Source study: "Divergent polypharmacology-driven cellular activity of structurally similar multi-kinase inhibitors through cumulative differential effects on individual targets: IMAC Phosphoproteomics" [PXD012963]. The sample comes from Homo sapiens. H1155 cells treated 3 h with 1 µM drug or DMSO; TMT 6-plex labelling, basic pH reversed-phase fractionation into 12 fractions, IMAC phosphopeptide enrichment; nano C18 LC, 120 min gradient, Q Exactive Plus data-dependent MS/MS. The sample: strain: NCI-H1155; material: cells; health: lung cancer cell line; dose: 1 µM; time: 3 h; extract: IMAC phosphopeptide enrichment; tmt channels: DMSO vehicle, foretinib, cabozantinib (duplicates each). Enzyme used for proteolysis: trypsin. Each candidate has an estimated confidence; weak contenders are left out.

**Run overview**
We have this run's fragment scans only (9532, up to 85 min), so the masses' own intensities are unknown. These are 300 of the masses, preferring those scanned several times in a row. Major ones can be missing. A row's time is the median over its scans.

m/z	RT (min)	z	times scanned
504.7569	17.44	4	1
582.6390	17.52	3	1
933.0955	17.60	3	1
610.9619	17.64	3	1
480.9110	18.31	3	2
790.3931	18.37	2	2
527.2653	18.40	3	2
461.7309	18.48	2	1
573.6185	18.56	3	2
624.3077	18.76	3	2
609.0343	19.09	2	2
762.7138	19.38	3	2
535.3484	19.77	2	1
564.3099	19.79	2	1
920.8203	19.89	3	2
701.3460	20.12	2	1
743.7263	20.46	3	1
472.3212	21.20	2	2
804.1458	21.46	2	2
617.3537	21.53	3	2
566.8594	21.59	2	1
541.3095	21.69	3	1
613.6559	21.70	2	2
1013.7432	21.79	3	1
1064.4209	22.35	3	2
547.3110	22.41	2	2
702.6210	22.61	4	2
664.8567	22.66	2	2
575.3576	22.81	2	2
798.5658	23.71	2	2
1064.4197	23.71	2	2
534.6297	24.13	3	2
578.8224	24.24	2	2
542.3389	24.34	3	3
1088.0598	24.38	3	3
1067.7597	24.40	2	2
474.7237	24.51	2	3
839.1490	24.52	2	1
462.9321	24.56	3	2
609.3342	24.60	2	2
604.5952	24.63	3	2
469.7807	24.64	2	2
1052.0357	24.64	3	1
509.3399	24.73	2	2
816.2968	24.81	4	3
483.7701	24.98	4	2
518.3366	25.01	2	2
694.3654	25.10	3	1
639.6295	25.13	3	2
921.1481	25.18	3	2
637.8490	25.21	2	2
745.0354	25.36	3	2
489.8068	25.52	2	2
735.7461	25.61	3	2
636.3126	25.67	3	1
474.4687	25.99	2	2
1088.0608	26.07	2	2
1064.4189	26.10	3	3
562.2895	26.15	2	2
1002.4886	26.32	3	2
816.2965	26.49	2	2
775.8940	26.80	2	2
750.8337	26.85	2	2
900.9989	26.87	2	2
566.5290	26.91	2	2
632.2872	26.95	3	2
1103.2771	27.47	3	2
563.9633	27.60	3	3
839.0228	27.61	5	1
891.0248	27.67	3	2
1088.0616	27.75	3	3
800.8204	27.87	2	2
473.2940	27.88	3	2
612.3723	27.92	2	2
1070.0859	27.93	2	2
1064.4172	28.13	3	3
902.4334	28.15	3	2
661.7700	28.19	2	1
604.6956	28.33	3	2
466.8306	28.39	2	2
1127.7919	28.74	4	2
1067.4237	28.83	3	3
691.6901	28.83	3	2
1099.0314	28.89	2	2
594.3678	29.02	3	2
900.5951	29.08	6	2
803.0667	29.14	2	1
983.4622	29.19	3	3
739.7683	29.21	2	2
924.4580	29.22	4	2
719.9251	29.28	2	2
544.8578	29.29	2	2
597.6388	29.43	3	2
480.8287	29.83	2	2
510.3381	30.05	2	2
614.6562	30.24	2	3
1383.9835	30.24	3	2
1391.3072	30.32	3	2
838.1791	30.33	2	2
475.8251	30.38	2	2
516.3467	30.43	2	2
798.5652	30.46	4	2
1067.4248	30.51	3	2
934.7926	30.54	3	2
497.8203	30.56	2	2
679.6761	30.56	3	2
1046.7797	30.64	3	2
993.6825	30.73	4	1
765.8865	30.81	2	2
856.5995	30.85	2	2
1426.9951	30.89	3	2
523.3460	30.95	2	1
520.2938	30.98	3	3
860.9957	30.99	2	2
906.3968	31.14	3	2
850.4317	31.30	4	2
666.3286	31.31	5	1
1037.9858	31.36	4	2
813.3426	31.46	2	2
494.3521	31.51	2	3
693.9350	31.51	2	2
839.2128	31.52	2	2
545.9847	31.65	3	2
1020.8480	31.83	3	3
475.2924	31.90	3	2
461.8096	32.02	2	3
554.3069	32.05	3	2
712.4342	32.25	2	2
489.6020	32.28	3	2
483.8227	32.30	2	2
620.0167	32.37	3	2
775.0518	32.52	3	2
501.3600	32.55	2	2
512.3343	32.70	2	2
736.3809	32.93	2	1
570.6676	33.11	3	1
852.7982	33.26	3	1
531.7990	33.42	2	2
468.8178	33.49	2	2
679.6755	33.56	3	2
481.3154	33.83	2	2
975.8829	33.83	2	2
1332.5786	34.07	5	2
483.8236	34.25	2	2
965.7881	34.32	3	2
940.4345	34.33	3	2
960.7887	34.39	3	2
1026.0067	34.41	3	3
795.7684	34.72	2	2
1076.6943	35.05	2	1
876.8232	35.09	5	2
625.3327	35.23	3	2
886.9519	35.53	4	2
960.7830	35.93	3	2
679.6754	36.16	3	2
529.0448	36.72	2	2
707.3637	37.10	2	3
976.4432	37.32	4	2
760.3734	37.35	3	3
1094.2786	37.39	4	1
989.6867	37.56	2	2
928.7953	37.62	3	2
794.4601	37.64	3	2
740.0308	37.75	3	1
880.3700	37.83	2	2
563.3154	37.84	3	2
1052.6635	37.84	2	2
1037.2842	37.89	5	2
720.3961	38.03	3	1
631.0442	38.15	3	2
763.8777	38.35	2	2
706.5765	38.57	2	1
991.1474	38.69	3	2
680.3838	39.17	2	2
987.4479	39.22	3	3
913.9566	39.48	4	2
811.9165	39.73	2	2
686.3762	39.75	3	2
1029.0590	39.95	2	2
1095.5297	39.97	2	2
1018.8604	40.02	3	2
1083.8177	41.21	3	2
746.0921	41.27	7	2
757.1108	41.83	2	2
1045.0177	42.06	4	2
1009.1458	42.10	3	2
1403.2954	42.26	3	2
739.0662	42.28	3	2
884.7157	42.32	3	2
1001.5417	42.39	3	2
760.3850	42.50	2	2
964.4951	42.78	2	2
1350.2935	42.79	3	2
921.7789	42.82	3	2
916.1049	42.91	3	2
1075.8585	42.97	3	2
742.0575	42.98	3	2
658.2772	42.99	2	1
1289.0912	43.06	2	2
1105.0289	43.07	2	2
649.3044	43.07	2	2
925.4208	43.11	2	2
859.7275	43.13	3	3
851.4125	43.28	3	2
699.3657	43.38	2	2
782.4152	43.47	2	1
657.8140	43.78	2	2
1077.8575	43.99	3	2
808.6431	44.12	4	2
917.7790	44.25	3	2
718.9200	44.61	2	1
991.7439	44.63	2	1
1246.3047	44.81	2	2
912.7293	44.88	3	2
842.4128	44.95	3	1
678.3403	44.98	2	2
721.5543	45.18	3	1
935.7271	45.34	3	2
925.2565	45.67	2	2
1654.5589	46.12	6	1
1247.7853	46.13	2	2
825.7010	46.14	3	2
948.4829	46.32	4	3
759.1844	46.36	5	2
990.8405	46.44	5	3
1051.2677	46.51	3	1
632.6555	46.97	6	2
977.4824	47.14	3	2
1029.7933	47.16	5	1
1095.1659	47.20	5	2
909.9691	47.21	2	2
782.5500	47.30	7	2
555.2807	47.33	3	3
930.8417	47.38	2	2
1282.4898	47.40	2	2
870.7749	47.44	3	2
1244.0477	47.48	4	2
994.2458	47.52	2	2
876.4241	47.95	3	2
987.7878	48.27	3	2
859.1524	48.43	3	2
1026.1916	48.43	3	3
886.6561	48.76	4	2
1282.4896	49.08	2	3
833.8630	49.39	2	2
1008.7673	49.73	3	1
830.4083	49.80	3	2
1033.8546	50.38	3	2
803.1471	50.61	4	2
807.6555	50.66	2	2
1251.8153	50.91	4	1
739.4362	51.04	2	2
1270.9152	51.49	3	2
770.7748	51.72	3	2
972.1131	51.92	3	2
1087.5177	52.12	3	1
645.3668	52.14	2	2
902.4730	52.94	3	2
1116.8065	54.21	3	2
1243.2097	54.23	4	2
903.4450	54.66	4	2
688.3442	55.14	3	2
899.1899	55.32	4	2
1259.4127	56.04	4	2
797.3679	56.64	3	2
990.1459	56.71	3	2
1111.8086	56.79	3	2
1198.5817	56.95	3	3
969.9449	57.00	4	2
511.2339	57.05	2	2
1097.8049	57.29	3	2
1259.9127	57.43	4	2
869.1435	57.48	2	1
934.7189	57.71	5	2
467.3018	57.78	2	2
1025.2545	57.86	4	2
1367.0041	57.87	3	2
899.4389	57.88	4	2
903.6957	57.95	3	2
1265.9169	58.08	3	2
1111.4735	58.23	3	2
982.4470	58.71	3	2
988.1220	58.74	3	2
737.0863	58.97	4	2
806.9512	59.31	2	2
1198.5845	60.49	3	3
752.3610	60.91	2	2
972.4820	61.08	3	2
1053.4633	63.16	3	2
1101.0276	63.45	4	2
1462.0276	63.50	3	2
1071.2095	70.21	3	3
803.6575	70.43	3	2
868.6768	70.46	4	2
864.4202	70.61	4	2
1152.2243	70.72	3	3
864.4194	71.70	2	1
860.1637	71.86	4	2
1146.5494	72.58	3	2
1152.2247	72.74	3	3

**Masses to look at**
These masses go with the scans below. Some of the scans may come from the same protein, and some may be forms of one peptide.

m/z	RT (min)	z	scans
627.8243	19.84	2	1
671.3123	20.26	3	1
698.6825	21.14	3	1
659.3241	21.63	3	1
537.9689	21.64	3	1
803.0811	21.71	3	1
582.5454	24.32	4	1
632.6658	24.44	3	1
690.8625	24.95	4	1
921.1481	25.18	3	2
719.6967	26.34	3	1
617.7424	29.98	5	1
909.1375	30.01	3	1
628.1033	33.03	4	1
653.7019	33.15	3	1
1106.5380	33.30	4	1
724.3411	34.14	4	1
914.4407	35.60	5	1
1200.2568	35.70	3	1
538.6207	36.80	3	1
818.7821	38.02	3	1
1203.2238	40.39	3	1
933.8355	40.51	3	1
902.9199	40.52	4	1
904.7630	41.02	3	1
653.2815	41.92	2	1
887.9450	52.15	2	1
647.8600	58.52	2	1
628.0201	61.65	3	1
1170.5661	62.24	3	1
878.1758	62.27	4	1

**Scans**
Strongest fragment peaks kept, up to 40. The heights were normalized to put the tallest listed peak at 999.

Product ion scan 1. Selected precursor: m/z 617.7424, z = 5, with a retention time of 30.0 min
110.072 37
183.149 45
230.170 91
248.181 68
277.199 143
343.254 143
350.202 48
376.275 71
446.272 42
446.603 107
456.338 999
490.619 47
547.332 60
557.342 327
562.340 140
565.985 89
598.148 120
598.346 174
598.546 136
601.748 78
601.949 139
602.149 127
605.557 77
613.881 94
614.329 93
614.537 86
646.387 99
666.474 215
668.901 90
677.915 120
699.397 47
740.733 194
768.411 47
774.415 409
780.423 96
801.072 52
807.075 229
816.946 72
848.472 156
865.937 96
Labelled peaks: 110.07 is H immonium; 230.17 is cleaved tag; 343.25 is b1; 350.20 is y4²⁺; 376.28 is y1; 456.34 is b2; 490.62 is y9³⁺; 557.34 is y6²⁺; 562.34 is y3; 565.99 is y11³⁺; 598.15 is prec-H3PO4⁵⁺; 598.35 is prec-H3PO4⁵⁺ 13C; 598.55 is prec-H3PO4⁵⁺ 13C2; 613.88 is y7²⁺; 646.39 is b11-H3PO4²⁺; 666.47 is b4; 668.90 is y8-H2O²⁺; 677.92 is y8²⁺; 699.40 is y4; 807.08 is y18³⁺; 816.95 is b14-H3PO4²⁺; 848.47 is y11²⁺; 865.94 is b14²⁺
Proposed peptide: [+229.1629]-LIPITGGNARS[+79.9663]PEDQLGK[+229.1629]HGEK[+229.1629]
Confidence: 95%
Not ruled out: [+229.1629]-LIPIT[+79.9663]GGNARSPEDQLGK[+229.1629]HGEK[+229.1629] (confidence 5%)
Protein: Protein TASOR (TASOR, Q9UK61)

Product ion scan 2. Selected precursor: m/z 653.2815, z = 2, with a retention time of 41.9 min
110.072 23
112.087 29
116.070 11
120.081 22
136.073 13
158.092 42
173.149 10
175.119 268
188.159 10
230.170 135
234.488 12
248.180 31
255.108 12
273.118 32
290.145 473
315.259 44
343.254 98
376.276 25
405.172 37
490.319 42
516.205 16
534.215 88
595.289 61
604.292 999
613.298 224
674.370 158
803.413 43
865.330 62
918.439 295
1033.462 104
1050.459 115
Labelled peaks: 112.09 is R-NH3 immonium; 120.08 is F immonium; 158.09 is y1-NH3; 175.12 is y1; 230.17 is cleaved tag; 273.12 is y2-NH3; 290.15 is y2; 315.26 is a1; 343.25 is b1; 405.17 is y3; 490.32 is b2; 516.21 is y4-H2O; 534.22 is y4; 604.29 is prec-H3PO4²⁺; 674.37 is b4-H3PO4; 803.41 is b5-H3PO4; 865.33 is y7-H3PO4; 918.44 is b6-H3PO4; 1033.46 is b7-H3PO4
Proposed peptide: [+229.1629]-LFS[+79.9663]DEDDR
Confidence: 99%
Protein: Protein lin-9 homolog (LIN9, Q5TKA1)

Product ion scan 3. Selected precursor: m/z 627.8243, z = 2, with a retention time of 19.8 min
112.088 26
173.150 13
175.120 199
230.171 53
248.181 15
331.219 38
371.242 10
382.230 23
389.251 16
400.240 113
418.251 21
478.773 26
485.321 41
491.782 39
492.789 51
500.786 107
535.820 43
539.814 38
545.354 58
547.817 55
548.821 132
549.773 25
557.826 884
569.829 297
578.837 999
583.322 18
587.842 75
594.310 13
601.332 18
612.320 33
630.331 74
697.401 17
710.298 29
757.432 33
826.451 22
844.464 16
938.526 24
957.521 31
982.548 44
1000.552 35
Labelled peaks: 112.09 is R-NH3 immonium; 175.12 is y1; 230.17 is cleaved tag; 331.22 is y2; 371.24 is int(TLR); 400.24 is b2-H3PO4; 491.78 is b7-H3PO4²⁺; 545.35 is y4; 578.84 is prec-H3PO4²⁺; 583.32 is int(PDTLR); 612.32 is b4-H3PO4; 710.30 is b4; 757.43 is y6; 826.45 is b6-H3PO4; 844.46 is y7; 982.55 is b7-H3PO4
Proposed peptide: [+229.1629]-T[+79.9663]SPDTLRR
Confidence: 75%
Not ruled out: [+229.1629]-TS[+79.9663]PDTLRR (confidence 25%)
Protein: Serine/arginine-rich splicing factor 2 (SRSF2, Q01130)

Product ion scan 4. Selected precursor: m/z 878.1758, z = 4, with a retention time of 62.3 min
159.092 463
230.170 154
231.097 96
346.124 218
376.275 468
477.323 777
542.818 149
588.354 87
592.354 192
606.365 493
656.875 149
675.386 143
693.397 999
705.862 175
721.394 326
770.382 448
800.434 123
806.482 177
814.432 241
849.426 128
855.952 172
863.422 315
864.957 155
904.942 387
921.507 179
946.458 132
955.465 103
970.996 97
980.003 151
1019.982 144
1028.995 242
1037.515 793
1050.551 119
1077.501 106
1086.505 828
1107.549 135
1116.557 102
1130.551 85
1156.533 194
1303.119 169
Labelled peaks: 159.09 is W immonium; 230.17 is cleaved tag; 231.10 is int(TE); 346.12 is int(TED); 376.28 is y1; 477.32 is y2; 542.82 is b6-H3PO4²⁺; 588.35 is y3-H2O; 592.35 is b7-H3PO4²⁺; 606.37 is y3; 656.88 is b8-H3PO4²⁺; 675.39 is y4-H2O; 693.40 is y4; 705.86 is b8²⁺; 721.39 is b9-H3PO4²⁺; 770.38 is b9²⁺; 806.48 is y5; 814.43 is b10-H3PO4²⁺; 863.42 is b10²⁺; 864.96 is b11-H3PO4²⁺; 904.94 is b11-H2O²⁺; 921.51 is y6; 955.47 is b12-H2O²⁺; 980.00 is b13-H3PO4²⁺; 1019.98 is b13-H2O²⁺; 1029.00 is b13²⁺; 1037.52 is b14-H3PO4²⁺; 1050.55 is y7; 1077.50 is b14-H2O²⁺; 1086.51 is b14²⁺; 1130.55 is b15-H3PO4²⁺; 1303.12 is b18-H3PO4²⁺
Proposed peptide: [+229.1629]-GAWK[+229.1629]NS[+79.9663]VEEWTTEDWTEDLSETK[+229.1629] isolated at M+1
Confidence: 99%
Protein: Ubiquitin-associated protein 2 (UBAP2, Q5T6F2)

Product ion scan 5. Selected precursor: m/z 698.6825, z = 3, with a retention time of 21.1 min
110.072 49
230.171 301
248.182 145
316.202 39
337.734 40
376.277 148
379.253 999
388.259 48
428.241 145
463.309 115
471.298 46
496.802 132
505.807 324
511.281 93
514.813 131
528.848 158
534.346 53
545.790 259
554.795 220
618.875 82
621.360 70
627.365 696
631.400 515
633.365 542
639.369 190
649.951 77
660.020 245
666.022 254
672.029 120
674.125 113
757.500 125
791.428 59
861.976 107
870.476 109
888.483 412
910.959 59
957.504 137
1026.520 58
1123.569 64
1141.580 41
Labelled peaks: 230.17 is cleaved tag; 316.20 is y4²⁺; 337.73 is b2²⁺; 376.28 is y1; 379.25 is b3-H3PO4²⁺; 428.24 is b3²⁺; 463.31 is y2; 471.30 is b5-H3PO4²⁺; 511.28 is b5-H2O²⁺; 534.35 is y3; 554.80 is b6-H3PO4²⁺; 631.40 is y4; 666.02 is prec-H3PO4³⁺; 757.50 is b3-H3PO4; 791.43 is y5; 870.48 is y6-H2O; 888.48 is y6; 957.50 is y7-H3PO4; 1141.58 is y9-H3PO4
Proposed peptide: [+229.1629]-SK[+229.1629]T[+79.9663]PSS[+79.9663]PC[+57.0215]PASK[+229.1629]
Confidence: 70%
Not ruled out: [+229.1629]-S[+79.9663]K[+229.1629]TPSS[+79.9663]PC[+57.0215]PASK[+229.1629] (confidence 20%); [+229.1629]-SK[+229.1629]T[+79.9663]PS[+79.9663]SPC[+57.0215]PASK[+229.1629] (confidence 5%)
Protein: Inner centromere protein (INCENP, Q9NQS7)

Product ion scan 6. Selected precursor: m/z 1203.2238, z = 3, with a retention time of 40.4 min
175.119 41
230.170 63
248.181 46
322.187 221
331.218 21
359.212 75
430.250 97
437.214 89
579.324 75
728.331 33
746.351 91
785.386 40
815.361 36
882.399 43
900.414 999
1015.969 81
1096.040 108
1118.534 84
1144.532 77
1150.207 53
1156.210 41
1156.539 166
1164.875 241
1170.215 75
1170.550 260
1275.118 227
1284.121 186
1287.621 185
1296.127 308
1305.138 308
Labelled peaks: 175.12 is y1; 230.17 is cleaved tag; 322.19 is y2; 331.22 is a1; 359.21 is b1; 430.25 is b2; 437.21 is y3; 579.32 is int(PRLPD); 728.33 is y6-H2O; 746.35 is y6; 785.39 is b5; 815.36 is y7-H3PO4; 882.40 is b6-H2O; 900.41 is b6; 1015.97 is y17-H3PO4²⁺; 1118.53 is y9-H3PO4; 1305.14 is y22-H3PO4²⁺
Proposed peptide: [+229.1629]-EAPEEDPRLPDNFRPPGEDFRS[+79.9663]PPDDFR isolated at M+1
Confidence: 90%
Protein: RNA-binding protein 12B (RBM12B, Q8IXT5)

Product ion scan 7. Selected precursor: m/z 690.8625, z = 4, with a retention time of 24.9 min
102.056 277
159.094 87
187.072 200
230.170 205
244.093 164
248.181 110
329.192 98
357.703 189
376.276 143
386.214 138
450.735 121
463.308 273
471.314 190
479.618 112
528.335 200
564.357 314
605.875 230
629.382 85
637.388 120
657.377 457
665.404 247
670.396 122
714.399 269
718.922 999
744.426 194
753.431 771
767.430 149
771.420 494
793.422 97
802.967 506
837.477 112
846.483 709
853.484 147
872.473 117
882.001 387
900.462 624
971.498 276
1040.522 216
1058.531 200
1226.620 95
Labelled peaks: 102.06 is E immonium; 187.07 is int(GE); 230.17 is cleaved tag; 244.09 is int(GEG); 376.28 is y1; 463.31 is y2; 471.31 is b3; 479.62 is y9³⁺; 528.34 is b4; 564.36 is y3; 605.88 is y7²⁺; 629.38 is a5; 657.38 is b5; 665.40 is y4; 670.40 is y8²⁺; 714.40 is b6; 718.92 is y9²⁺; 753.43 is y10-H3PO4²⁺; 771.42 is b7; 793.42 is y10-H2O²⁺; 802.97 is y11-H3PO4²⁺; 846.48 is y12-H3PO4²⁺; 853.48 is y6; 872.47 is a8; 882.00 is y13-H3PO4²⁺; 900.46 is b8; 971.50 is b9; 1040.52 is b10-H2O; 1058.53 is b10; 1226.62 is b12-H3PO4
Proposed peptide: [+229.1629]-LGAGEGGEASVS[+79.9663]PEK[+229.1629]TSTTSK[+229.1629]
Confidence: 99%
Protein: Treacle protein (TCOF1, Q13428)

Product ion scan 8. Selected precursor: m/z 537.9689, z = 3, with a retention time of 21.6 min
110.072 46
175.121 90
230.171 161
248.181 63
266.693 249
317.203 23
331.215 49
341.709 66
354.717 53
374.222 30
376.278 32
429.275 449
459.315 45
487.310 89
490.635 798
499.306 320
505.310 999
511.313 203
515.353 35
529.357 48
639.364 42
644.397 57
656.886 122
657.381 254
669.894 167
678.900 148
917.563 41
Labelled peaks: 175.12 is y1; 230.17 is cleaved tag; 266.69 is y2²⁺; 317.20 is b1; 331.22 is y3²⁺; 374.22 is b2; 429.28 is y5²⁺; 459.32 is a3; 487.31 is b3; 505.31 is prec-H3PO4³⁺; 515.35 is y2-NH3; 644.40 is y3-NH3; 657.38 is b5-H3PO4
Proposed peptide: [+229.1629]-SGITS[+79.9663]PVEK[+229.1629]R
Confidence: 85%
Not ruled out: [+229.1629]-SGIT[+79.9663]SPVEK[+229.1629]R (confidence 10%)
Protein: Histone-lysine N-methyltransferase 2D (KMT2D, O14686)

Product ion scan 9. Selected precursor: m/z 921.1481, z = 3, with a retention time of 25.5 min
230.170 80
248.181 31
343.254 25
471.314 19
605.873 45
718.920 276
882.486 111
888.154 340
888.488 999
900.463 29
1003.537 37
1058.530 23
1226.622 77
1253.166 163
Labelled peaks: 230.17 is cleaved tag; 343.25 is b1; 471.31 is b3; 605.87 is y7²⁺; 718.92 is y9²⁺; 888.15 is prec-H3PO4³⁺; 888.49 is prec-H3PO4³⁺ 13C; 900.46 is b8; 1003.54 is y16-H3PO4²⁺; 1058.53 is b10; 1226.62 is b12-H3PO4
Proposed peptide: [+229.1629]-LGAGEGGEASVS[+79.9663]PEK[+229.1629]TSTTSK[+229.1629] isolated at M+1
Confidence: 90%
Protein: Treacle protein (TCOF1, Q13428)

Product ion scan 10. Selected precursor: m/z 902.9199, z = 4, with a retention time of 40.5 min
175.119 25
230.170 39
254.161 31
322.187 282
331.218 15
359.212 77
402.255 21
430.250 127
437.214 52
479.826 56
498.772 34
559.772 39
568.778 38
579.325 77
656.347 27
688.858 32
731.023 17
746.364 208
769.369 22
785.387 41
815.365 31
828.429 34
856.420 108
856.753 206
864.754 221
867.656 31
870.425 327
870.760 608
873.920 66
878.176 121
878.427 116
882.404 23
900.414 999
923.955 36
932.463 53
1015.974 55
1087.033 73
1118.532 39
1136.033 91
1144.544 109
Labelled peaks: 175.12 is y1; 230.17 is cleaved tag; 254.16 is int(PR); 322.19 is y2; 331.22 is a1; 359.21 is b1; 402.26 is a2; 430.25 is b2; 437.21 is y3; 559.77 is y9-H3PO4²⁺; 568.78 is b8-NH3²⁺; 579.33 is int(PRLPD); 656.35 is b4; 785.39 is b5; 815.37 is y7-H3PO4; 870.43 is b13²⁺; 882.40 is b6-H2O; 900.41 is b6; 1015.97 is y17-H3PO4²⁺; 1118.53 is y9-H3PO4
Proposed peptide: [+229.1629]-EAPEEDPRLPDNFRPPGEDFRS[+79.9663]PPDDFR isolated at M+2
Confidence: 90%
Protein: RNA-binding protein 12B (RBM12B, Q8IXT5)

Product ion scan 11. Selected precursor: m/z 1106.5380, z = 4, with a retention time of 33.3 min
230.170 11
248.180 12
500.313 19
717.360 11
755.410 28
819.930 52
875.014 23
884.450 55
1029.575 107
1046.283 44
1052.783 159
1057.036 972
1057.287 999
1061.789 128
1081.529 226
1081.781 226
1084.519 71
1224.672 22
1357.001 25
Labelled peaks: 230.17 is cleaved tag; 500.31 is b2; 717.36 is y9; 755.41 is y16²⁺; 819.93 is y17²⁺; 875.01 is b13²⁺; 884.45 is y18²⁺; 1029.58 is b16²⁺; 1224.67 is y14
Proposed peptide: [+229.1629]-NRPPLPAGTNSK[+229.1629]GPPDFS[+79.9663]S[+79.9663]DEEREPTPVLGSGAAAAGR isolated at M+2
Confidence: 50%
Protein: Lamina-associated polypeptide 2, isoforms beta/gamma (TMPO, P42167), if the peptide is right

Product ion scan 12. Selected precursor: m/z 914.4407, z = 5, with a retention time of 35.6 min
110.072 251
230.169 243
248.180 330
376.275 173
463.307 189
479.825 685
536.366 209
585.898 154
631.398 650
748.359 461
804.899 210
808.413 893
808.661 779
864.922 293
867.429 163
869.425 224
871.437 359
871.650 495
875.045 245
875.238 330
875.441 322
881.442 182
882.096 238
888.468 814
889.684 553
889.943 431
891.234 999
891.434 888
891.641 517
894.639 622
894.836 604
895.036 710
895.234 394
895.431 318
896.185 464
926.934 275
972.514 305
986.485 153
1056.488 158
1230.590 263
Labelled peaks: 110.07 is H immonium; 230.17 is cleaved tag; 376.28 is y1; 463.31 is y2; 631.40 is y4; 748.36 is b11²⁺; 804.90 is b12²⁺; 869.43 is b13²⁺; 871.44 is y6-NH3; 888.47 is y6; 926.93 is b14²⁺; 972.51 is b7; 1230.59 is b9
Proposed peptide: [+229.1629]-QAVSELDEEQHLEDEELQPPRSK[+229.1629]TPS[+79.9663]S[+79.9663]PC[+57.0215]PASK[+229.1629] isolated at M+2
Confidence: 30%
Not ruled out: [+229.1629]-QAVSELDEEQHLEDEELQPPRSK[+229.1629]T[+79.9663]PSS[+79.9663]PC[+57.0215]PASK[+229.1629] isolated at M+2 (confidence 25%); [+229.1629]-QAVSELDEEQHLEDEELQPPRS[+79.9663]K[+229.1629]TPSS[+79.9663]PC[+57.0215]PASK[+229.1629] isolated at M+2 (confidence 25%); [+229.1629]-QAVSELDEEQHLEDEELQPPRS[+79.9663]K[+229.1629]TPS[+79.9663]SPC[+57.0215]PASK[+229.1629] isolated at M+2 (confidence 5%)
Protein: Inner centromere protein (INCENP, Q9NQS7), if the peptide is right

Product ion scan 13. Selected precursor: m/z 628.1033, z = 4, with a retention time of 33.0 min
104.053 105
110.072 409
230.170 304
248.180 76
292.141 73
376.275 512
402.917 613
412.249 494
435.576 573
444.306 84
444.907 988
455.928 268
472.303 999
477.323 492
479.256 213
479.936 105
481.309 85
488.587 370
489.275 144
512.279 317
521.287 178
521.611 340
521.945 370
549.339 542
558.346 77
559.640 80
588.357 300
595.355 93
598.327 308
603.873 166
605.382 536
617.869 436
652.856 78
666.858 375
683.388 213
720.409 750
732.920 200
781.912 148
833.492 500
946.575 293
Labelled peaks: 104.05 is M immonium; 110.07 is H immonium; 230.17 is cleaved tag; 292.14 is int(PGH); 376.28 is y1; 444.91 is b8³⁺; 472.30 is b5-H3PO4²⁺; 477.32 is y2; 488.59 is b9³⁺; 521.29 is b5²⁺; 521.61 is b10³⁺; 521.95 is b10³⁺ 13C; 549.34 is b7-H3PO4²⁺; 588.36 is y3-NH3; 598.33 is b7²⁺; 605.38 is y3; 617.87 is b8-H3PO4²⁺; 666.86 is b8²⁺; 683.39 is b9-H3PO4²⁺; 720.41 is y4; 732.92 is b10-H3PO4²⁺; 781.91 is b10²⁺; 833.49 is y5; 946.58 is y6
Proposed peptide: [+229.1629]-ISSK[+229.1629]S[+79.9663]PGHMVILDQTK[+229.1629] isolated at M+1
Confidence: 65%
Not ruled out: [+229.1629]-IS[+79.9663]SK[+229.1629]SPGHMVILDQTK[+229.1629] isolated at M+1 (confidence 20%); [+229.1629]-ISS[+79.9663]K[+229.1629]SPGHMVILDQTK[+229.1629] isolated at M+1 (confidence 15%)
Protein: SAFB-like transcription modulator (SLTM, Q9NWH9)

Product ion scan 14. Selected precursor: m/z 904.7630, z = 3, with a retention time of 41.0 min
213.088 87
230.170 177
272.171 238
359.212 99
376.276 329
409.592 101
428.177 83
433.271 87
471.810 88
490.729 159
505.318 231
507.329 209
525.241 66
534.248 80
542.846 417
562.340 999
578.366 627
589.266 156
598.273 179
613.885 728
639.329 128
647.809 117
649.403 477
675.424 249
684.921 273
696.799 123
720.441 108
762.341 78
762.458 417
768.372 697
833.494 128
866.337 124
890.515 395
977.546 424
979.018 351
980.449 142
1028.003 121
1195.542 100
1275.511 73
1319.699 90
Labelled peaks: 213.09 is int(PD); 230.17 is cleaved tag; 359.21 is b1; 376.28 is y1; 428.18 is int(PDSQ); 505.32 is y2; 562.34 is y3; 639.33 is b5-H3PO4; 675.42 is y4; 762.46 is y5; 768.37 is b6-H3PO4; 833.49 is y6; 890.52 is y7; 977.55 is y8; 980.45 is b8-H3PO4; 1195.54 is b10-H3PO4; 1275.51 is b10-H2O; 1319.70 is y12
Proposed peptide: [+229.1629]-EGPGS[+79.9663]EPDSQVDGGLSGASLGEK[+229.1629] isolated at M+1
Confidence: 99%
Protein: Protein PRRC2B (PRRC2B, Q5JSZ5)

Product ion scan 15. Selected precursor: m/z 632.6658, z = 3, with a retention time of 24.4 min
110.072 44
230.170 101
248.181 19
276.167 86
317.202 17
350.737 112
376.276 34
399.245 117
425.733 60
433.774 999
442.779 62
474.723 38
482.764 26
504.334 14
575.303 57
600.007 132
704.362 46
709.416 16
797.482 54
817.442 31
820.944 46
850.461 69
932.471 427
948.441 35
Labelled peaks: 230.17 is cleaved tag; 317.20 is b1; 350.74 is y4²⁺; 376.28 is y1; 433.77 is y6-H3PO4²⁺; 482.76 is y6²⁺; 600.01 is prec-H3PO4³⁺; 704.36 is b4; 817.44 is b5; 932.47 is b6
Proposed peptide: [+229.1629]-SMQQLDPS[+79.9663]PARK[+229.1629]
Confidence: 99%
Protein: Kinetochore-associated protein DSN1 homolog (DSN1, Q9H410)

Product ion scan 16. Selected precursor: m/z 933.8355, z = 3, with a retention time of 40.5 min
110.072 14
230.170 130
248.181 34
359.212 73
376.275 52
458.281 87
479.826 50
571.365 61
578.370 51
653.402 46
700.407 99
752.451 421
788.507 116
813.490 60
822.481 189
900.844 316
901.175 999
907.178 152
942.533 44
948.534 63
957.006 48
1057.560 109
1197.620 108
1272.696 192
Labelled peaks: 230.17 is cleaved tag; 359.21 is b1; 376.28 is y1; 458.28 is b2; 571.37 is b3; 578.37 is y3; 653.40 is y7²⁺; 700.41 is b4; 752.45 is y9²⁺; 788.51 is y5; 813.49 is b5; 822.48 is y11-H3PO4²⁺; 900.84 is prec-H3PO4³⁺; 901.18 is prec-H3PO4³⁺ 13C; 942.53 is b6; 948.53 is y6; 957.01 is b13-H3PO4²⁺; 1057.56 is b7; 1197.62 is b9-H3PO4
Proposed peptide: [+229.1629]-EVIEIEDAS[+79.9663]PTK[+229.1629]C[+57.0215]PITTK[+229.1629] isolated at M+1
Confidence: 99%
Protein: Transcriptional regulator ATRX (ATRX, P46100)

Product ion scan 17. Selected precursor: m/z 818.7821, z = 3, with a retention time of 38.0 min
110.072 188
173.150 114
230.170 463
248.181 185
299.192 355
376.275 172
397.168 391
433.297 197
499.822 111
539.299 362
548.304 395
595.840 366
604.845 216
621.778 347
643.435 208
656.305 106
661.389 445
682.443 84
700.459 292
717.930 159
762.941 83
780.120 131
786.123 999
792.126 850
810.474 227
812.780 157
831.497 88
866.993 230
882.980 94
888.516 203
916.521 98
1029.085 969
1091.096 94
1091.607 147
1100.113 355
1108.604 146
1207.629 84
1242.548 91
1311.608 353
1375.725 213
Labelled peaks: 230.17 is cleaved tag; 376.28 is y1; 397.17 is b1; 433.30 is y2; 643.44 is y4; 682.44 is int(PQVK[+229.1629]); 700.46 is y5; 762.94 is b11-H3PO4²⁺; 812.78 is prec-NH3³⁺; 831.50 is y6; 866.99 is y13²⁺; 888.52 is y7; 916.52 is y14²⁺; 1029.09 is y16²⁺; 1207.63 is y10; 1375.73 is y12
Proposed peptide: [+229.1629]-S[+79.9663]PQVK[+229.1629]PASTMGMGPLGK[+229.1629] isolated at M+1
Confidence: 99%
Protein: Treacle protein (TCOF1, Q13428)

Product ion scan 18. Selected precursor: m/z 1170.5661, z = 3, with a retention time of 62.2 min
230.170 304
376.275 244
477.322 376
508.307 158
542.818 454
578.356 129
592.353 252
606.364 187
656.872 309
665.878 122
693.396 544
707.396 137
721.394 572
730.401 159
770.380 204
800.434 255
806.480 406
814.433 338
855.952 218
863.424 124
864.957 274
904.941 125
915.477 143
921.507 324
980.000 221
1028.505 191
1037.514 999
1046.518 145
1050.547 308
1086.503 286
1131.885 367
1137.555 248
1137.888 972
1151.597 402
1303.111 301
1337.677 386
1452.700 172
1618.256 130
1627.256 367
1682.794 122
Labelled peaks: 230.17 is cleaved tag; 376.28 is y1; 477.32 is y2; 508.31 is b5²⁺; 542.82 is b6-H3PO4²⁺; 592.35 is b7-H3PO4²⁺; 606.36 is y3; 656.87 is b8-H3PO4²⁺; 693.40 is y4; 721.39 is b9-H3PO4²⁺; 770.38 is b9²⁺; 806.48 is y5; 814.43 is b10-H3PO4²⁺; 863.42 is b10²⁺; 864.96 is b11-H3PO4²⁺; 904.94 is b11-H2O²⁺; 915.48 is b12-H3PO4²⁺; 921.51 is y6; 980.00 is b13-H3PO4²⁺; 1037.51 is b14-H3PO4²⁺; 1050.55 is y7; 1086.50 is b14²⁺; 1151.60 is y8; 1303.11 is b18-H3PO4²⁺; 1337.68 is y9; 1452.70 is y10; 1682.79 is y12
Proposed peptide: [+229.1629]-GAWK[+229.1629]NS[+79.9663]VEEWTTEDWTEDLSETK[+229.1629] isolated at M+1
Confidence: 99%
Protein: Ubiquitin-associated protein 2 (UBAP2, Q5T6F2)

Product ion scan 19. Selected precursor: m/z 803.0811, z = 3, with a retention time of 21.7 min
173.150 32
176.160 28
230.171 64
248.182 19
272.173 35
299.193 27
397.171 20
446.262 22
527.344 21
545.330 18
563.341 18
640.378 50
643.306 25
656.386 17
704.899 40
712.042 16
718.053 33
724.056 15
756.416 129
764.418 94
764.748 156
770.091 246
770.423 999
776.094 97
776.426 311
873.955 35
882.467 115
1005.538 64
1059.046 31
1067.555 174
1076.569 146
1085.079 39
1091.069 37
Labelled peaks: 230.17 is cleaved tag; 272.17 is y2; 397.17 is b1; 446.26 is b2-H3PO4; 527.34 is y4; 545.33 is b3-H3PO4; 640.38 is y8²⁺; 643.31 is b3; 656.39 is y5; 704.90 is y9²⁺; 770.09 is prec-H3PO4³⁺; 770.42 is prec-H3PO4³⁺ 13C; 873.96 is y12-NH3²⁺; 882.47 is y12²⁺; 1005.54 is y14²⁺
Proposed peptide: [+229.1629]-S[+79.9663]FVPEEEK[+229.1629]HEERVPR isolated at M+1
Confidence: 99%
Protein: PHD finger protein 14 (PHF14, O94880)

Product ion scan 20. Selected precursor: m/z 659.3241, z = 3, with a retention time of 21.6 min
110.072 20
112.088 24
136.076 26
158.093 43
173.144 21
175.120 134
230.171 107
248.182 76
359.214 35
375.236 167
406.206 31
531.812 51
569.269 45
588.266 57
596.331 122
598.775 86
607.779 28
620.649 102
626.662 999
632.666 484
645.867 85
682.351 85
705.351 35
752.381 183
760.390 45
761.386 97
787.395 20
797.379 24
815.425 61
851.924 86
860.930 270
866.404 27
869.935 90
Labelled peaks: 112.09 is R-NH3 immonium; 158.09 is y1-NH3; 175.12 is y1; 230.17 is cleaved tag; 359.21 is b1; 375.24 is y3; 531.81 is y8²⁺; 588.27 is b3-H3PO4; 596.33 is y9²⁺; 626.66 is prec-H3PO4³⁺; 645.87 is y10²⁺; 705.35 is y7; 752.38 is b10-H3PO4²⁺; 760.39 is y12-H3PO4²⁺
Proposed peptide: [+229.1629]-EC[+57.0215]S[+79.9663]VEK[+229.1629]GTGDSLR
Confidence: 99%
Protein: Serine/arginine-rich splicing factor 11 (SRSF11, Q05519)

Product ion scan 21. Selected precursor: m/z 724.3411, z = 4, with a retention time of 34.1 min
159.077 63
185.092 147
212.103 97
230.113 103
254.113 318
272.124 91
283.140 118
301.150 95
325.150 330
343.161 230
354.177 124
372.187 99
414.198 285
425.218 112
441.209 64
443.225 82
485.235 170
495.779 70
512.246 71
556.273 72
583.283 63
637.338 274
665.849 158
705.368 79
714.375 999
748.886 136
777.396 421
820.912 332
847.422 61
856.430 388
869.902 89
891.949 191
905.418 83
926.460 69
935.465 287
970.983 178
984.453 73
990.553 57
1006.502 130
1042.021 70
Labelled peaks: 159.08 is int(AS); 185.09 is b2; 212.10 is int(GPG); 230.11 is int(ASA); 254.11 is b3-H2O; 272.12 is b3; 301.15 is int(ASAA); 325.15 is b4-H2O; 343.16 is b4; 414.20 is b5; 485.24 is b6; 495.78 is y8²⁺; 556.27 is b7; 637.34 is y11²⁺; 665.85 is y12²⁺; 705.37 is y13-H2O²⁺; 714.38 is y13²⁺; 748.89 is y14-H3PO4²⁺; 777.40 is y15-H3PO4²⁺; 820.91 is y16-H3PO4²⁺; 869.90 is y16²⁺; 891.95 is y18-H3PO4²⁺; 905.42 is y17²⁺; 935.47 is y19-H3PO4²⁺; 970.98 is y20-H3PO4²⁺; 984.45 is y19²⁺; 990.55 is y8; 1006.50 is y21-H3PO4²⁺; 1042.02 is y22-H3PO4²⁺
Proposed peptide: [+42.0106]-AASAAAASAAAASAASGS[+79.9663]PGPGEGSAGGEK[+229.1629]R
Confidence: 99%
Protein: Transcription intermediary factor 1-beta (TRIM28, Q13263)

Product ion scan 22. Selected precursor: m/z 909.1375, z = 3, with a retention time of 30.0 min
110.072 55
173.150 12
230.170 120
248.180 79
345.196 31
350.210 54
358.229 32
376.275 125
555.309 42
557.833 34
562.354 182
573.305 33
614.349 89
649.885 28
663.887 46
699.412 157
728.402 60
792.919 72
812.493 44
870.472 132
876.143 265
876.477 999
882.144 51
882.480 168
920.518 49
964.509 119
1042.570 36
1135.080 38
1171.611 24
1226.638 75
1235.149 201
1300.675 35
Labelled peaks: 110.07 is H immonium; 230.17 is cleaved tag; 350.21 is y3²⁺; 358.23 is b1; 376.28 is y1; 555.31 is b3-H3PO4; 562.35 is y2; 614.35 is b7-H3PO4²⁺; 663.89 is b8-H3PO4²⁺; 699.41 is y3; 728.40 is b9-H3PO4²⁺; 792.92 is b10-H3PO4²⁺; 812.49 is y4; 876.14 is prec-H3PO4³⁺; 876.48 is prec-H3PO4³⁺ 13C; 964.51 is b13-H3PO4²⁺; 1300.68 is y8
Proposed peptide: [+229.1629]-QQS[+79.9663]K[+229.1629]SNNVEETEIHWK[+229.1629] isolated at M+1
Confidence: 80%
Not ruled out: [+229.1629]-QQSK[+229.1629]S[+79.9663]NNVEETEIHWK[+229.1629] isolated at M+1 (confidence 15%)
Protein: Protein TASOR (TASOR, Q9UK61)

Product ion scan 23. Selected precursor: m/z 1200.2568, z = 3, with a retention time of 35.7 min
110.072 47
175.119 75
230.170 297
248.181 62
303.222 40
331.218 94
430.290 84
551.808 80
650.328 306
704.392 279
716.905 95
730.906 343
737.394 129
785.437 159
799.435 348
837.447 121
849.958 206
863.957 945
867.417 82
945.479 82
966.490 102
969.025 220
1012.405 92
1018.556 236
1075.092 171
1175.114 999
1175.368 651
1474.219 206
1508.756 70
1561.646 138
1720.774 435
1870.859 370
Labelled peaks: 110.07 is H immonium; 175.12 is y1; 230.17 is cleaved tag; 303.22 is a1; 331.22 is b1; 430.29 is b2; 650.33 is y5; 730.91 is b8²⁺; 799.44 is b9²⁺; 863.96 is b10²⁺; 867.42 is b5; 966.49 is b6; 969.03 is b12²⁺; 1012.41 is y8; 1018.56 is b13²⁺; 1075.09 is b14²⁺; 1474.22 is b20²⁺; 1561.65 is y12; 1870.86 is y15
Proposed peptide: [+229.1629]-TVYC[+57.0215]NVHK[+229.1629]HEPLVLFC[+57.0215]ESC[+57.0215]DTLTC[+57.0215]R isolated at M+2
Confidence: 99%
Protein: Transcription intermediary factor 1-beta (TRIM28, Q13263)

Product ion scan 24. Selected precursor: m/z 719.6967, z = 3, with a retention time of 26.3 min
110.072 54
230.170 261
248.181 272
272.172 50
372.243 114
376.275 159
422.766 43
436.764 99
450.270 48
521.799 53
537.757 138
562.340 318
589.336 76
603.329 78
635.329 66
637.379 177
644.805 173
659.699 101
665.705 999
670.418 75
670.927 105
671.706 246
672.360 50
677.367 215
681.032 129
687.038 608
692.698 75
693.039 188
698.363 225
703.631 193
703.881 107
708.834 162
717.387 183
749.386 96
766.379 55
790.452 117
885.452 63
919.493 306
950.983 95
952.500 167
Labelled peaks: 230.17 is cleaved tag; 372.24 is b3-H3PO4²⁺; 376.28 is y1; 436.76 is b4-H3PO4²⁺; 562.34 is y3; 635.33 is b7-H3PO4²⁺; 677.37 is y4; 687.04 is prec-H3PO4³⁺; 698.36 is prec-CH4SO³⁺; 749.39 is b9-H3PO4²⁺; 790.45 is y5; 952.50 is b4-H2O
Proposed peptide: [+229.1629]-S[+79.9663]K[+229.1629]SEM[+15.9949]SYIDGEK[+229.1629]
Confidence: 55%
Not ruled out: [+229.1629]-SK[+229.1629]S[+79.9663]EM[+15.9949]SYIDGEK[+229.1629] (confidence 40%)
Protein: Sorbin and SH3 domain-containing protein 1 (SORBS1, Q9BX66)

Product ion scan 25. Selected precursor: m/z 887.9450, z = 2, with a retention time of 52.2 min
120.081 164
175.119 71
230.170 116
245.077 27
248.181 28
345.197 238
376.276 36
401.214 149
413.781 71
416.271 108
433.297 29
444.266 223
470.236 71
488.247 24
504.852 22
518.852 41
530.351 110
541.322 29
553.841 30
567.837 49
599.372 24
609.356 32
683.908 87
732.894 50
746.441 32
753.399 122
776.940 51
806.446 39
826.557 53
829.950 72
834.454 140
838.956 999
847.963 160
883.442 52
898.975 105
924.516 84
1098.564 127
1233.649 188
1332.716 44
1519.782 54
Labelled peaks: 175.12 is y1; 230.17 is cleaved tag; 345.20 is b1; 401.21 is y3; 416.27 is a2; 444.27 is b2; 470.24 is y4-H3PO4; 541.32 is b3; 753.40 is b5; 838.96 is prec-H3PO4²⁺; 924.52 is y8-H3PO4; 1233.65 is y11-H3PO4; 1332.72 is y12-H3PO4
Proposed peptide: [+229.1629]-DVPPDILLDS[+79.9663]PER
Confidence: 99%
Protein: Nipped-B-like protein (NIPBL, Q6KC79)

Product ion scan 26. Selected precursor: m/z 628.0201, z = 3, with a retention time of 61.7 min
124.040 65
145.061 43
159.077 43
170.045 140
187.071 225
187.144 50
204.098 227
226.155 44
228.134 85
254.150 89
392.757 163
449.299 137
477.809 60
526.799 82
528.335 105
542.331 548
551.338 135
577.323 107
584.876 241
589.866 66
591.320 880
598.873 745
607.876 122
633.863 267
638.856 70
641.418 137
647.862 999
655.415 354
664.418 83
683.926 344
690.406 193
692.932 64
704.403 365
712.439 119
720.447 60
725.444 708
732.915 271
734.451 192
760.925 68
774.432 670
Labelled peaks: 159.08 is int(GT); 187.07 is y2-NH3; 204.10 is y2; 228.13 is int(LN); 392.76 is b3-H3PO4²⁺; 449.30 is b4-H3PO4²⁺; 477.81 is b5-H3PO4²⁺; 526.80 is b5²⁺; 542.33 is b6-H3PO4²⁺; 591.32 is b6²⁺; 598.87 is b7-H3PO4²⁺; 638.86 is b7-H2O²⁺; 647.86 is b7²⁺; 655.42 is b8-H3PO4²⁺; 683.93 is b9-H3PO4²⁺; 704.40 is b8²⁺; 732.92 is b9²⁺; 734.45 is b10-H3PO4²⁺; 774.43 is b10-H2O²⁺
Proposed peptide: [+229.1629]-K[+229.1629]QS[+79.9663]LGELIGTLNA
Confidence: 99%
Protein: Triosephosphate isomerase (TPI1, P60174)

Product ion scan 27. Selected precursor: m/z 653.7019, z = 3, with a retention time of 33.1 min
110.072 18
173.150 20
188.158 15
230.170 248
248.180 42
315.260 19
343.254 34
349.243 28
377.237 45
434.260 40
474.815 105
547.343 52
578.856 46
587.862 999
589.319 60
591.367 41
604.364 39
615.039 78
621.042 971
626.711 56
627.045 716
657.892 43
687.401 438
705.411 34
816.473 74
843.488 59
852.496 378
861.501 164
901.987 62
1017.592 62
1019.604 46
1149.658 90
Labelled peaks: 230.17 is cleaved tag; 349.24 is a1; 377.24 is b1; 434.26 is b2; 474.82 is y4²⁺; 547.34 is b3; 578.86 is y6-H2O²⁺; 587.86 is y6²⁺; 591.37 is y3; 604.36 is b4; 621.04 is prec-H3PO4³⁺; 657.89 is y8-H3PO4²⁺; 687.40 is b5-H3PO4
Proposed peptide: [+229.1629]-FGLGT[+79.9663]PEK[+229.1629]NTK[+229.1629]
Confidence: 99%
Protein: F-actin-uncapping protein LRRC16A (CARMIL1, Q5VZK9)

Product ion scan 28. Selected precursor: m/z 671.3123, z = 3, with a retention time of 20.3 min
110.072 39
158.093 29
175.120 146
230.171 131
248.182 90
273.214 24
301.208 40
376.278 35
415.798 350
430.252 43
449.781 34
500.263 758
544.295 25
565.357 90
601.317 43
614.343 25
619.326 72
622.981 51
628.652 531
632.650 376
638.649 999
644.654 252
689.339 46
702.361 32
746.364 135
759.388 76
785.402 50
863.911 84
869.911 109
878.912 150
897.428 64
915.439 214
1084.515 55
Labelled peaks: 158.09 is y1-NH3; 175.12 is y1; 230.17 is cleaved tag; 273.21 is a1; 301.21 is b1; 430.25 is b2; 500.26 is y9²⁺; 544.30 is b3; 601.32 is b4; 638.65 is prec-H3PO4³⁺; 689.34 is y6; 702.36 is b5; 746.36 is y7; 759.39 is b6; 915.44 is b8-H3PO4
Proposed peptide: [+229.1629]-AENGTGSS[+79.9663]PRGPGC[+57.0215]SLR
Confidence: 95%
Protein: Exosome complex component RRP46 (EXOSC5, Q9NQT4)

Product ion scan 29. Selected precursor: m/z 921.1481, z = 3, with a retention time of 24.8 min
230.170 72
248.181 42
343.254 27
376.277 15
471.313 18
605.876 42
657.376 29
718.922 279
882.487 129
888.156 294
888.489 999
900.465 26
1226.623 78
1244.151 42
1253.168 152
Labelled peaks: 230.17 is cleaved tag; 343.25 is b1; 376.28 is y1; 471.31 is b3; 605.88 is y7²⁺; 657.38 is b5; 718.92 is y9²⁺; 888.16 is prec-H3PO4³⁺; 888.49 is prec-H3PO4³⁺ 13C; 900.47 is b8; 1226.62 is b12-H3PO4
Proposed peptide: [+229.1629]-LGAGEGGEASVS[+79.9663]PEK[+229.1629]TSTTSK[+229.1629] isolated at M+1
Confidence: 75%
Not ruled out: [+229.1629]-LGAGEGGEAS[+79.9663]VSPEK[+229.1629]TSTTSK[+229.1629] isolated at M+1 (confidence 15%)
Protein: Treacle protein (TCOF1, Q13428)

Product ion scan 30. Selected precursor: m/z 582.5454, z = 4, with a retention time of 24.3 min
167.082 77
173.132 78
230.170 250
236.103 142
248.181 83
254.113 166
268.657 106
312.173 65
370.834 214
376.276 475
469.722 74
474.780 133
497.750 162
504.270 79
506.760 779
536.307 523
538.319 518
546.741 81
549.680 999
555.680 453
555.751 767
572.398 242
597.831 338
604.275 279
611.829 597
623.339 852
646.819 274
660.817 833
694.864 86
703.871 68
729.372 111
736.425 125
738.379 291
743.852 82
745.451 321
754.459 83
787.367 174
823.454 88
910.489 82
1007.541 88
Labelled peaks: 230.17 is cleaved tag; 268.66 is y2²⁺; 312.17 is y3²⁺; 370.83 is b7³⁺; 376.28 is y1; 469.72 is b5²⁺; 504.27 is y7²⁺; 506.76 is b7-H3PO4²⁺; 536.31 is y2; 546.74 is b7-H2O²⁺; 555.75 is b7²⁺; 604.28 is b8²⁺; 611.83 is b9-H3PO4²⁺; 623.34 is y3; 660.82 is b9²⁺; 703.87 is b11-H3PO4²⁺; 736.43 is y4; 743.85 is b11-H2O²⁺; 787.37 is b12-H2O²⁺; 823.45 is y5; 910.49 is y6; 1007.54 is y7
Proposed peptide: [+229.1629]-RNS[+79.9663]RDGDPLPSSLSC[+57.0215]K[+229.1629]
Confidence: 99%
Protein: Diphosphomevalonate decarboxylase (MVD, P53602)

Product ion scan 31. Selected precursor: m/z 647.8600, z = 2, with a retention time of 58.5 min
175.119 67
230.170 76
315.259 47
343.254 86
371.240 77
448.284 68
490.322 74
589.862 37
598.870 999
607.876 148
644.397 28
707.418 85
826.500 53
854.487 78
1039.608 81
Labelled peaks: 175.12 is y1; 230.17 is cleaved tag; 315.26 is a1; 343.25 is b1; 371.24 is y3; 490.32 is b2; 598.87 is prec-H3PO4²⁺; 644.40 is b4; 707.42 is y7-H3PO4; 826.50 is b6-H3PO4; 854.49 is y8-H3PO4
Proposed peptide: [+229.1629]-IFPGLS[+79.9663]PVR
Confidence: 99%
Protein: F-actin-uncapping protein LRRC16A (CARMIL1, Q5VZK9)

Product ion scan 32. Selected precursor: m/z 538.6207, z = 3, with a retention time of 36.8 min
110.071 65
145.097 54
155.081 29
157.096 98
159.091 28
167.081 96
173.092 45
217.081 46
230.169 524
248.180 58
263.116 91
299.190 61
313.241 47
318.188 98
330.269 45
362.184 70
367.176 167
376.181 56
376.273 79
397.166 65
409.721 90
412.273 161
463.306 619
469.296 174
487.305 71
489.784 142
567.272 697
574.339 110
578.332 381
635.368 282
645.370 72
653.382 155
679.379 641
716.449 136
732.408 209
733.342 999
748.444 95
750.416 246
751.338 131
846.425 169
Labelled peaks: 145.10 is int(AT-CO); 155.08 is int(GP); 173.09 is int(AT); 217.08 is int(TD); 230.17 is cleaved tag; 397.17 is b1; 412.27 is b2-H3PO4; 463.31 is y2; 469.30 is b3-H3PO4; 567.27 is b3; 574.34 is int(TDK[+229.1629]); 578.33 is y3; 645.37 is int(ATDK[+229.1629]); 653.38 is b5-H3PO4; 679.38 is y4; 732.41 is y5-H2O; 733.34 is b5-H2O; 750.42 is y5; 846.43 is b6-H2O
Proposed peptide: [+229.1629]-S[+79.9663]LGPSLATDK[+229.1629]S
Confidence: 90%
Protein: Thioredoxin-related transmembrane protein 1 (TMX1, Q9H3N1)

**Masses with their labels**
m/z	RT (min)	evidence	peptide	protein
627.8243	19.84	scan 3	[+229.1629]-T[+79.9663]SPDTLRR (site uncertain)	SRSF2
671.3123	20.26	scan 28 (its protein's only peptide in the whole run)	[+229.1629]-AENGTGSS[+79.9663]PRGPGC[+57.0215]SLR	EXOSC5 (rests on one peptide)
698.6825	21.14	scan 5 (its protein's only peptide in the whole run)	[+229.1629]-SK[+229.1629]T[+79.9663]PSS[+79.9663]PC[+57.0215]PASK[+229.1629] (site uncertain)	INCENP (rests on one peptide)
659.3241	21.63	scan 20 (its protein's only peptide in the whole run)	[+229.1629]-EC[+57.0215]S[+79.9663]VEK[+229.1629]GTGDSLR	SRSF11 (rests on one peptide)
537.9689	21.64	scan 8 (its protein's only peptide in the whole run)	[+229.1629]-SGITS[+79.9663]PVEK[+229.1629]R (site uncertain)	KMT2D (rests on one peptide)
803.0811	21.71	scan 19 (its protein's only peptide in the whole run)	[+229.1629]-S[+79.9663]FVPEEEK[+229.1629]HEERVPR isolated at M+1	PHF14 (rests on one peptide)
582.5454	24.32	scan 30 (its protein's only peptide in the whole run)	[+229.1629]-RNS[+79.9663]RDGDPLPSSLSC[+57.0215]K[+229.1629]	MVD (rests on one peptide)
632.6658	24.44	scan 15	[+229.1629]-SMQQLDPS[+79.9663]PARK[+229.1629]	DSN1
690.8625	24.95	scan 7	[+229.1629]-LGAGEGGEASVS[+79.9663]PEK[+229.1629]TSTTSK[+229.1629]	TCOF1
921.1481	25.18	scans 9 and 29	[+229.1629]-LGAGEGGEASVS[+79.9663]PEK[+229.1629]TSTTSK[+229.1629] isolated at M+1	TCOF1
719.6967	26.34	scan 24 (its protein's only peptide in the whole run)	[+229.1629]-S[+79.9663]K[+229.1629]SEM[+15.9949]SYIDGEK[+229.1629] (site uncertain)	SORBS1 (rests on one peptide)
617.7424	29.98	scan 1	[+229.1629]-LIPITGGNARS[+79.9663]PEDQLGK[+229.1629]HGEK[+229.1629] (site uncertain)	TASOR
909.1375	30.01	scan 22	[+229.1629]-QQS[+79.9663]K[+229.1629]SNNVEETEIHWK[+229.1629] isolated at M+1 (site uncertain)	TASOR
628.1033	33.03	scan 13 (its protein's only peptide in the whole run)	[+229.1629]-ISSK[+229.1629]S[+79.9663]PGHMVILDQTK[+229.1629] isolated at M+1 (site uncertain)	SLTM (rests on one peptide)
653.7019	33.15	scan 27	[+229.1629]-FGLGT[+79.9663]PEK[+229.1629]NTK[+229.1629]	CARMIL1
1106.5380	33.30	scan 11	[+229.1629]-NRPPLPAGTNSK[+229.1629]GPPDFS[+79.9663]S[+79.9663]DEEREPTPVLGSGAAAAGR isolated at M+2 (only a guess)	TMPO, if the peptide is right
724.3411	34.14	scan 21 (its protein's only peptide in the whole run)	[+42.0106]-AASAAAASAAAASAASGS[+79.9663]PGPGEGSAGGEK[+229.1629]R	TRIM28 (rests on one peptide)
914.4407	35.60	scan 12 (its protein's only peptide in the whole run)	[+229.1629]-QAVSELDEEQHLEDEELQPPRSK[+229.1629]TPS[+79.9663]S[+79.9663]PC[+57.0215]PASK[+229.1629] isolated at M+2 (only a guess)	INCENP, if the peptide is right (rests on one peptide)
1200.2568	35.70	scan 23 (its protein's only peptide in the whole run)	[+229.1629]-TVYC[+57.0215]NVHK[+229.1629]HEPLVLFC[+57.0215]ESC[+57.0215]DTLTC[+57.0215]R isolated at M+2	TRIM28 (rests on one peptide)
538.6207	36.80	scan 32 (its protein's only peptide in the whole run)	[+229.1629]-S[+79.9663]LGPSLATDK[+229.1629]S	TMX1 (rests on one peptide)
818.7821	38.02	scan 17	[+229.1629]-S[+79.9663]PQVK[+229.1629]PASTMGMGPLGK[+229.1629] isolated at M+1	TCOF1
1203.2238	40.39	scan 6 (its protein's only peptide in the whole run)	[+229.1629]-EAPEEDPRLPDNFRPPGEDFRS[+79.9663]PPDDFR isolated at M+1	RBM12B (rests on one peptide)
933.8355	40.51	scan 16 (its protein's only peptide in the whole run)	[+229.1629]-EVIEIEDAS[+79.9663]PTK[+229.1629]C[+57.0215]PITTK[+229.1629] isolated at M+1	ATRX (rests on one peptide)
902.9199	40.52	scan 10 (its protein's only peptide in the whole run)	[+229.1629]-EAPEEDPRLPDNFRPPGEDFRS[+79.9663]PPDDFR isolated at M+2	RBM12B (rests on one peptide)
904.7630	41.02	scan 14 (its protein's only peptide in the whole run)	[+229.1629]-EGPGS[+79.9663]EPDSQVDGGLSGASLGEK[+229.1629] isolated at M+1	PRRC2B (rests on one peptide)
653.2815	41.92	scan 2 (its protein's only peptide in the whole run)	[+229.1629]-LFS[+79.9663]DEDDR	LIN9 (rests on one peptide)
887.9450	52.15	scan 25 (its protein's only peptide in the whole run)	[+229.1629]-DVPPDILLDS[+79.9663]PER	NIPBL (rests on one peptide)
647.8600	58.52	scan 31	[+229.1629]-IFPGLS[+79.9663]PVR	CARMIL1
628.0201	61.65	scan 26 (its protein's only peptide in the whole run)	[+229.1629]-K[+229.1629]QS[+79.9663]LGELIGTLNA	TPI1 (rests on one peptide)
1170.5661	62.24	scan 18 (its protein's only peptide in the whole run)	[+229.1629]-GAWK[+229.1629]NS[+79.9663]VEEWTTEDWTEDLSETK[+229.1629] isolated at M+1	UBAP2 (rests on one peptide)
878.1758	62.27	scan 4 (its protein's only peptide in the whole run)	[+229.1629]-GAWK[+229.1629]NS[+79.9663]VEEWTTEDWTEDLSETK[+229.1629] isolated at M+1	UBAP2 (rests on one peptide)

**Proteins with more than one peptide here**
- Scans 1 and 22: 2 peptides of Protein TASOR (TASOR, Q9UK61). These scans cover residues 901-938 of its 1670 residues.
- Scans 7, 9, 17 and 29: 2 peptides of Treacle protein (TCOF1, Q13428). These scans cover residues 503-519 and 1367-1387 of its 1488 residues.
- Scans 21 and 23: 2 peptides of Transcription intermediary factor 1-beta (TRIM28, Q13263). These scans cover residues 2-32 and 206-230 of its 835 residues.
- Scans 27 and 31: 2 peptides of F-actin-uncapping protein LRRC16A (CARMIL1, Q5VZK9). These scans cover residues 117-125 and 1224-1234 of its 1371 residues.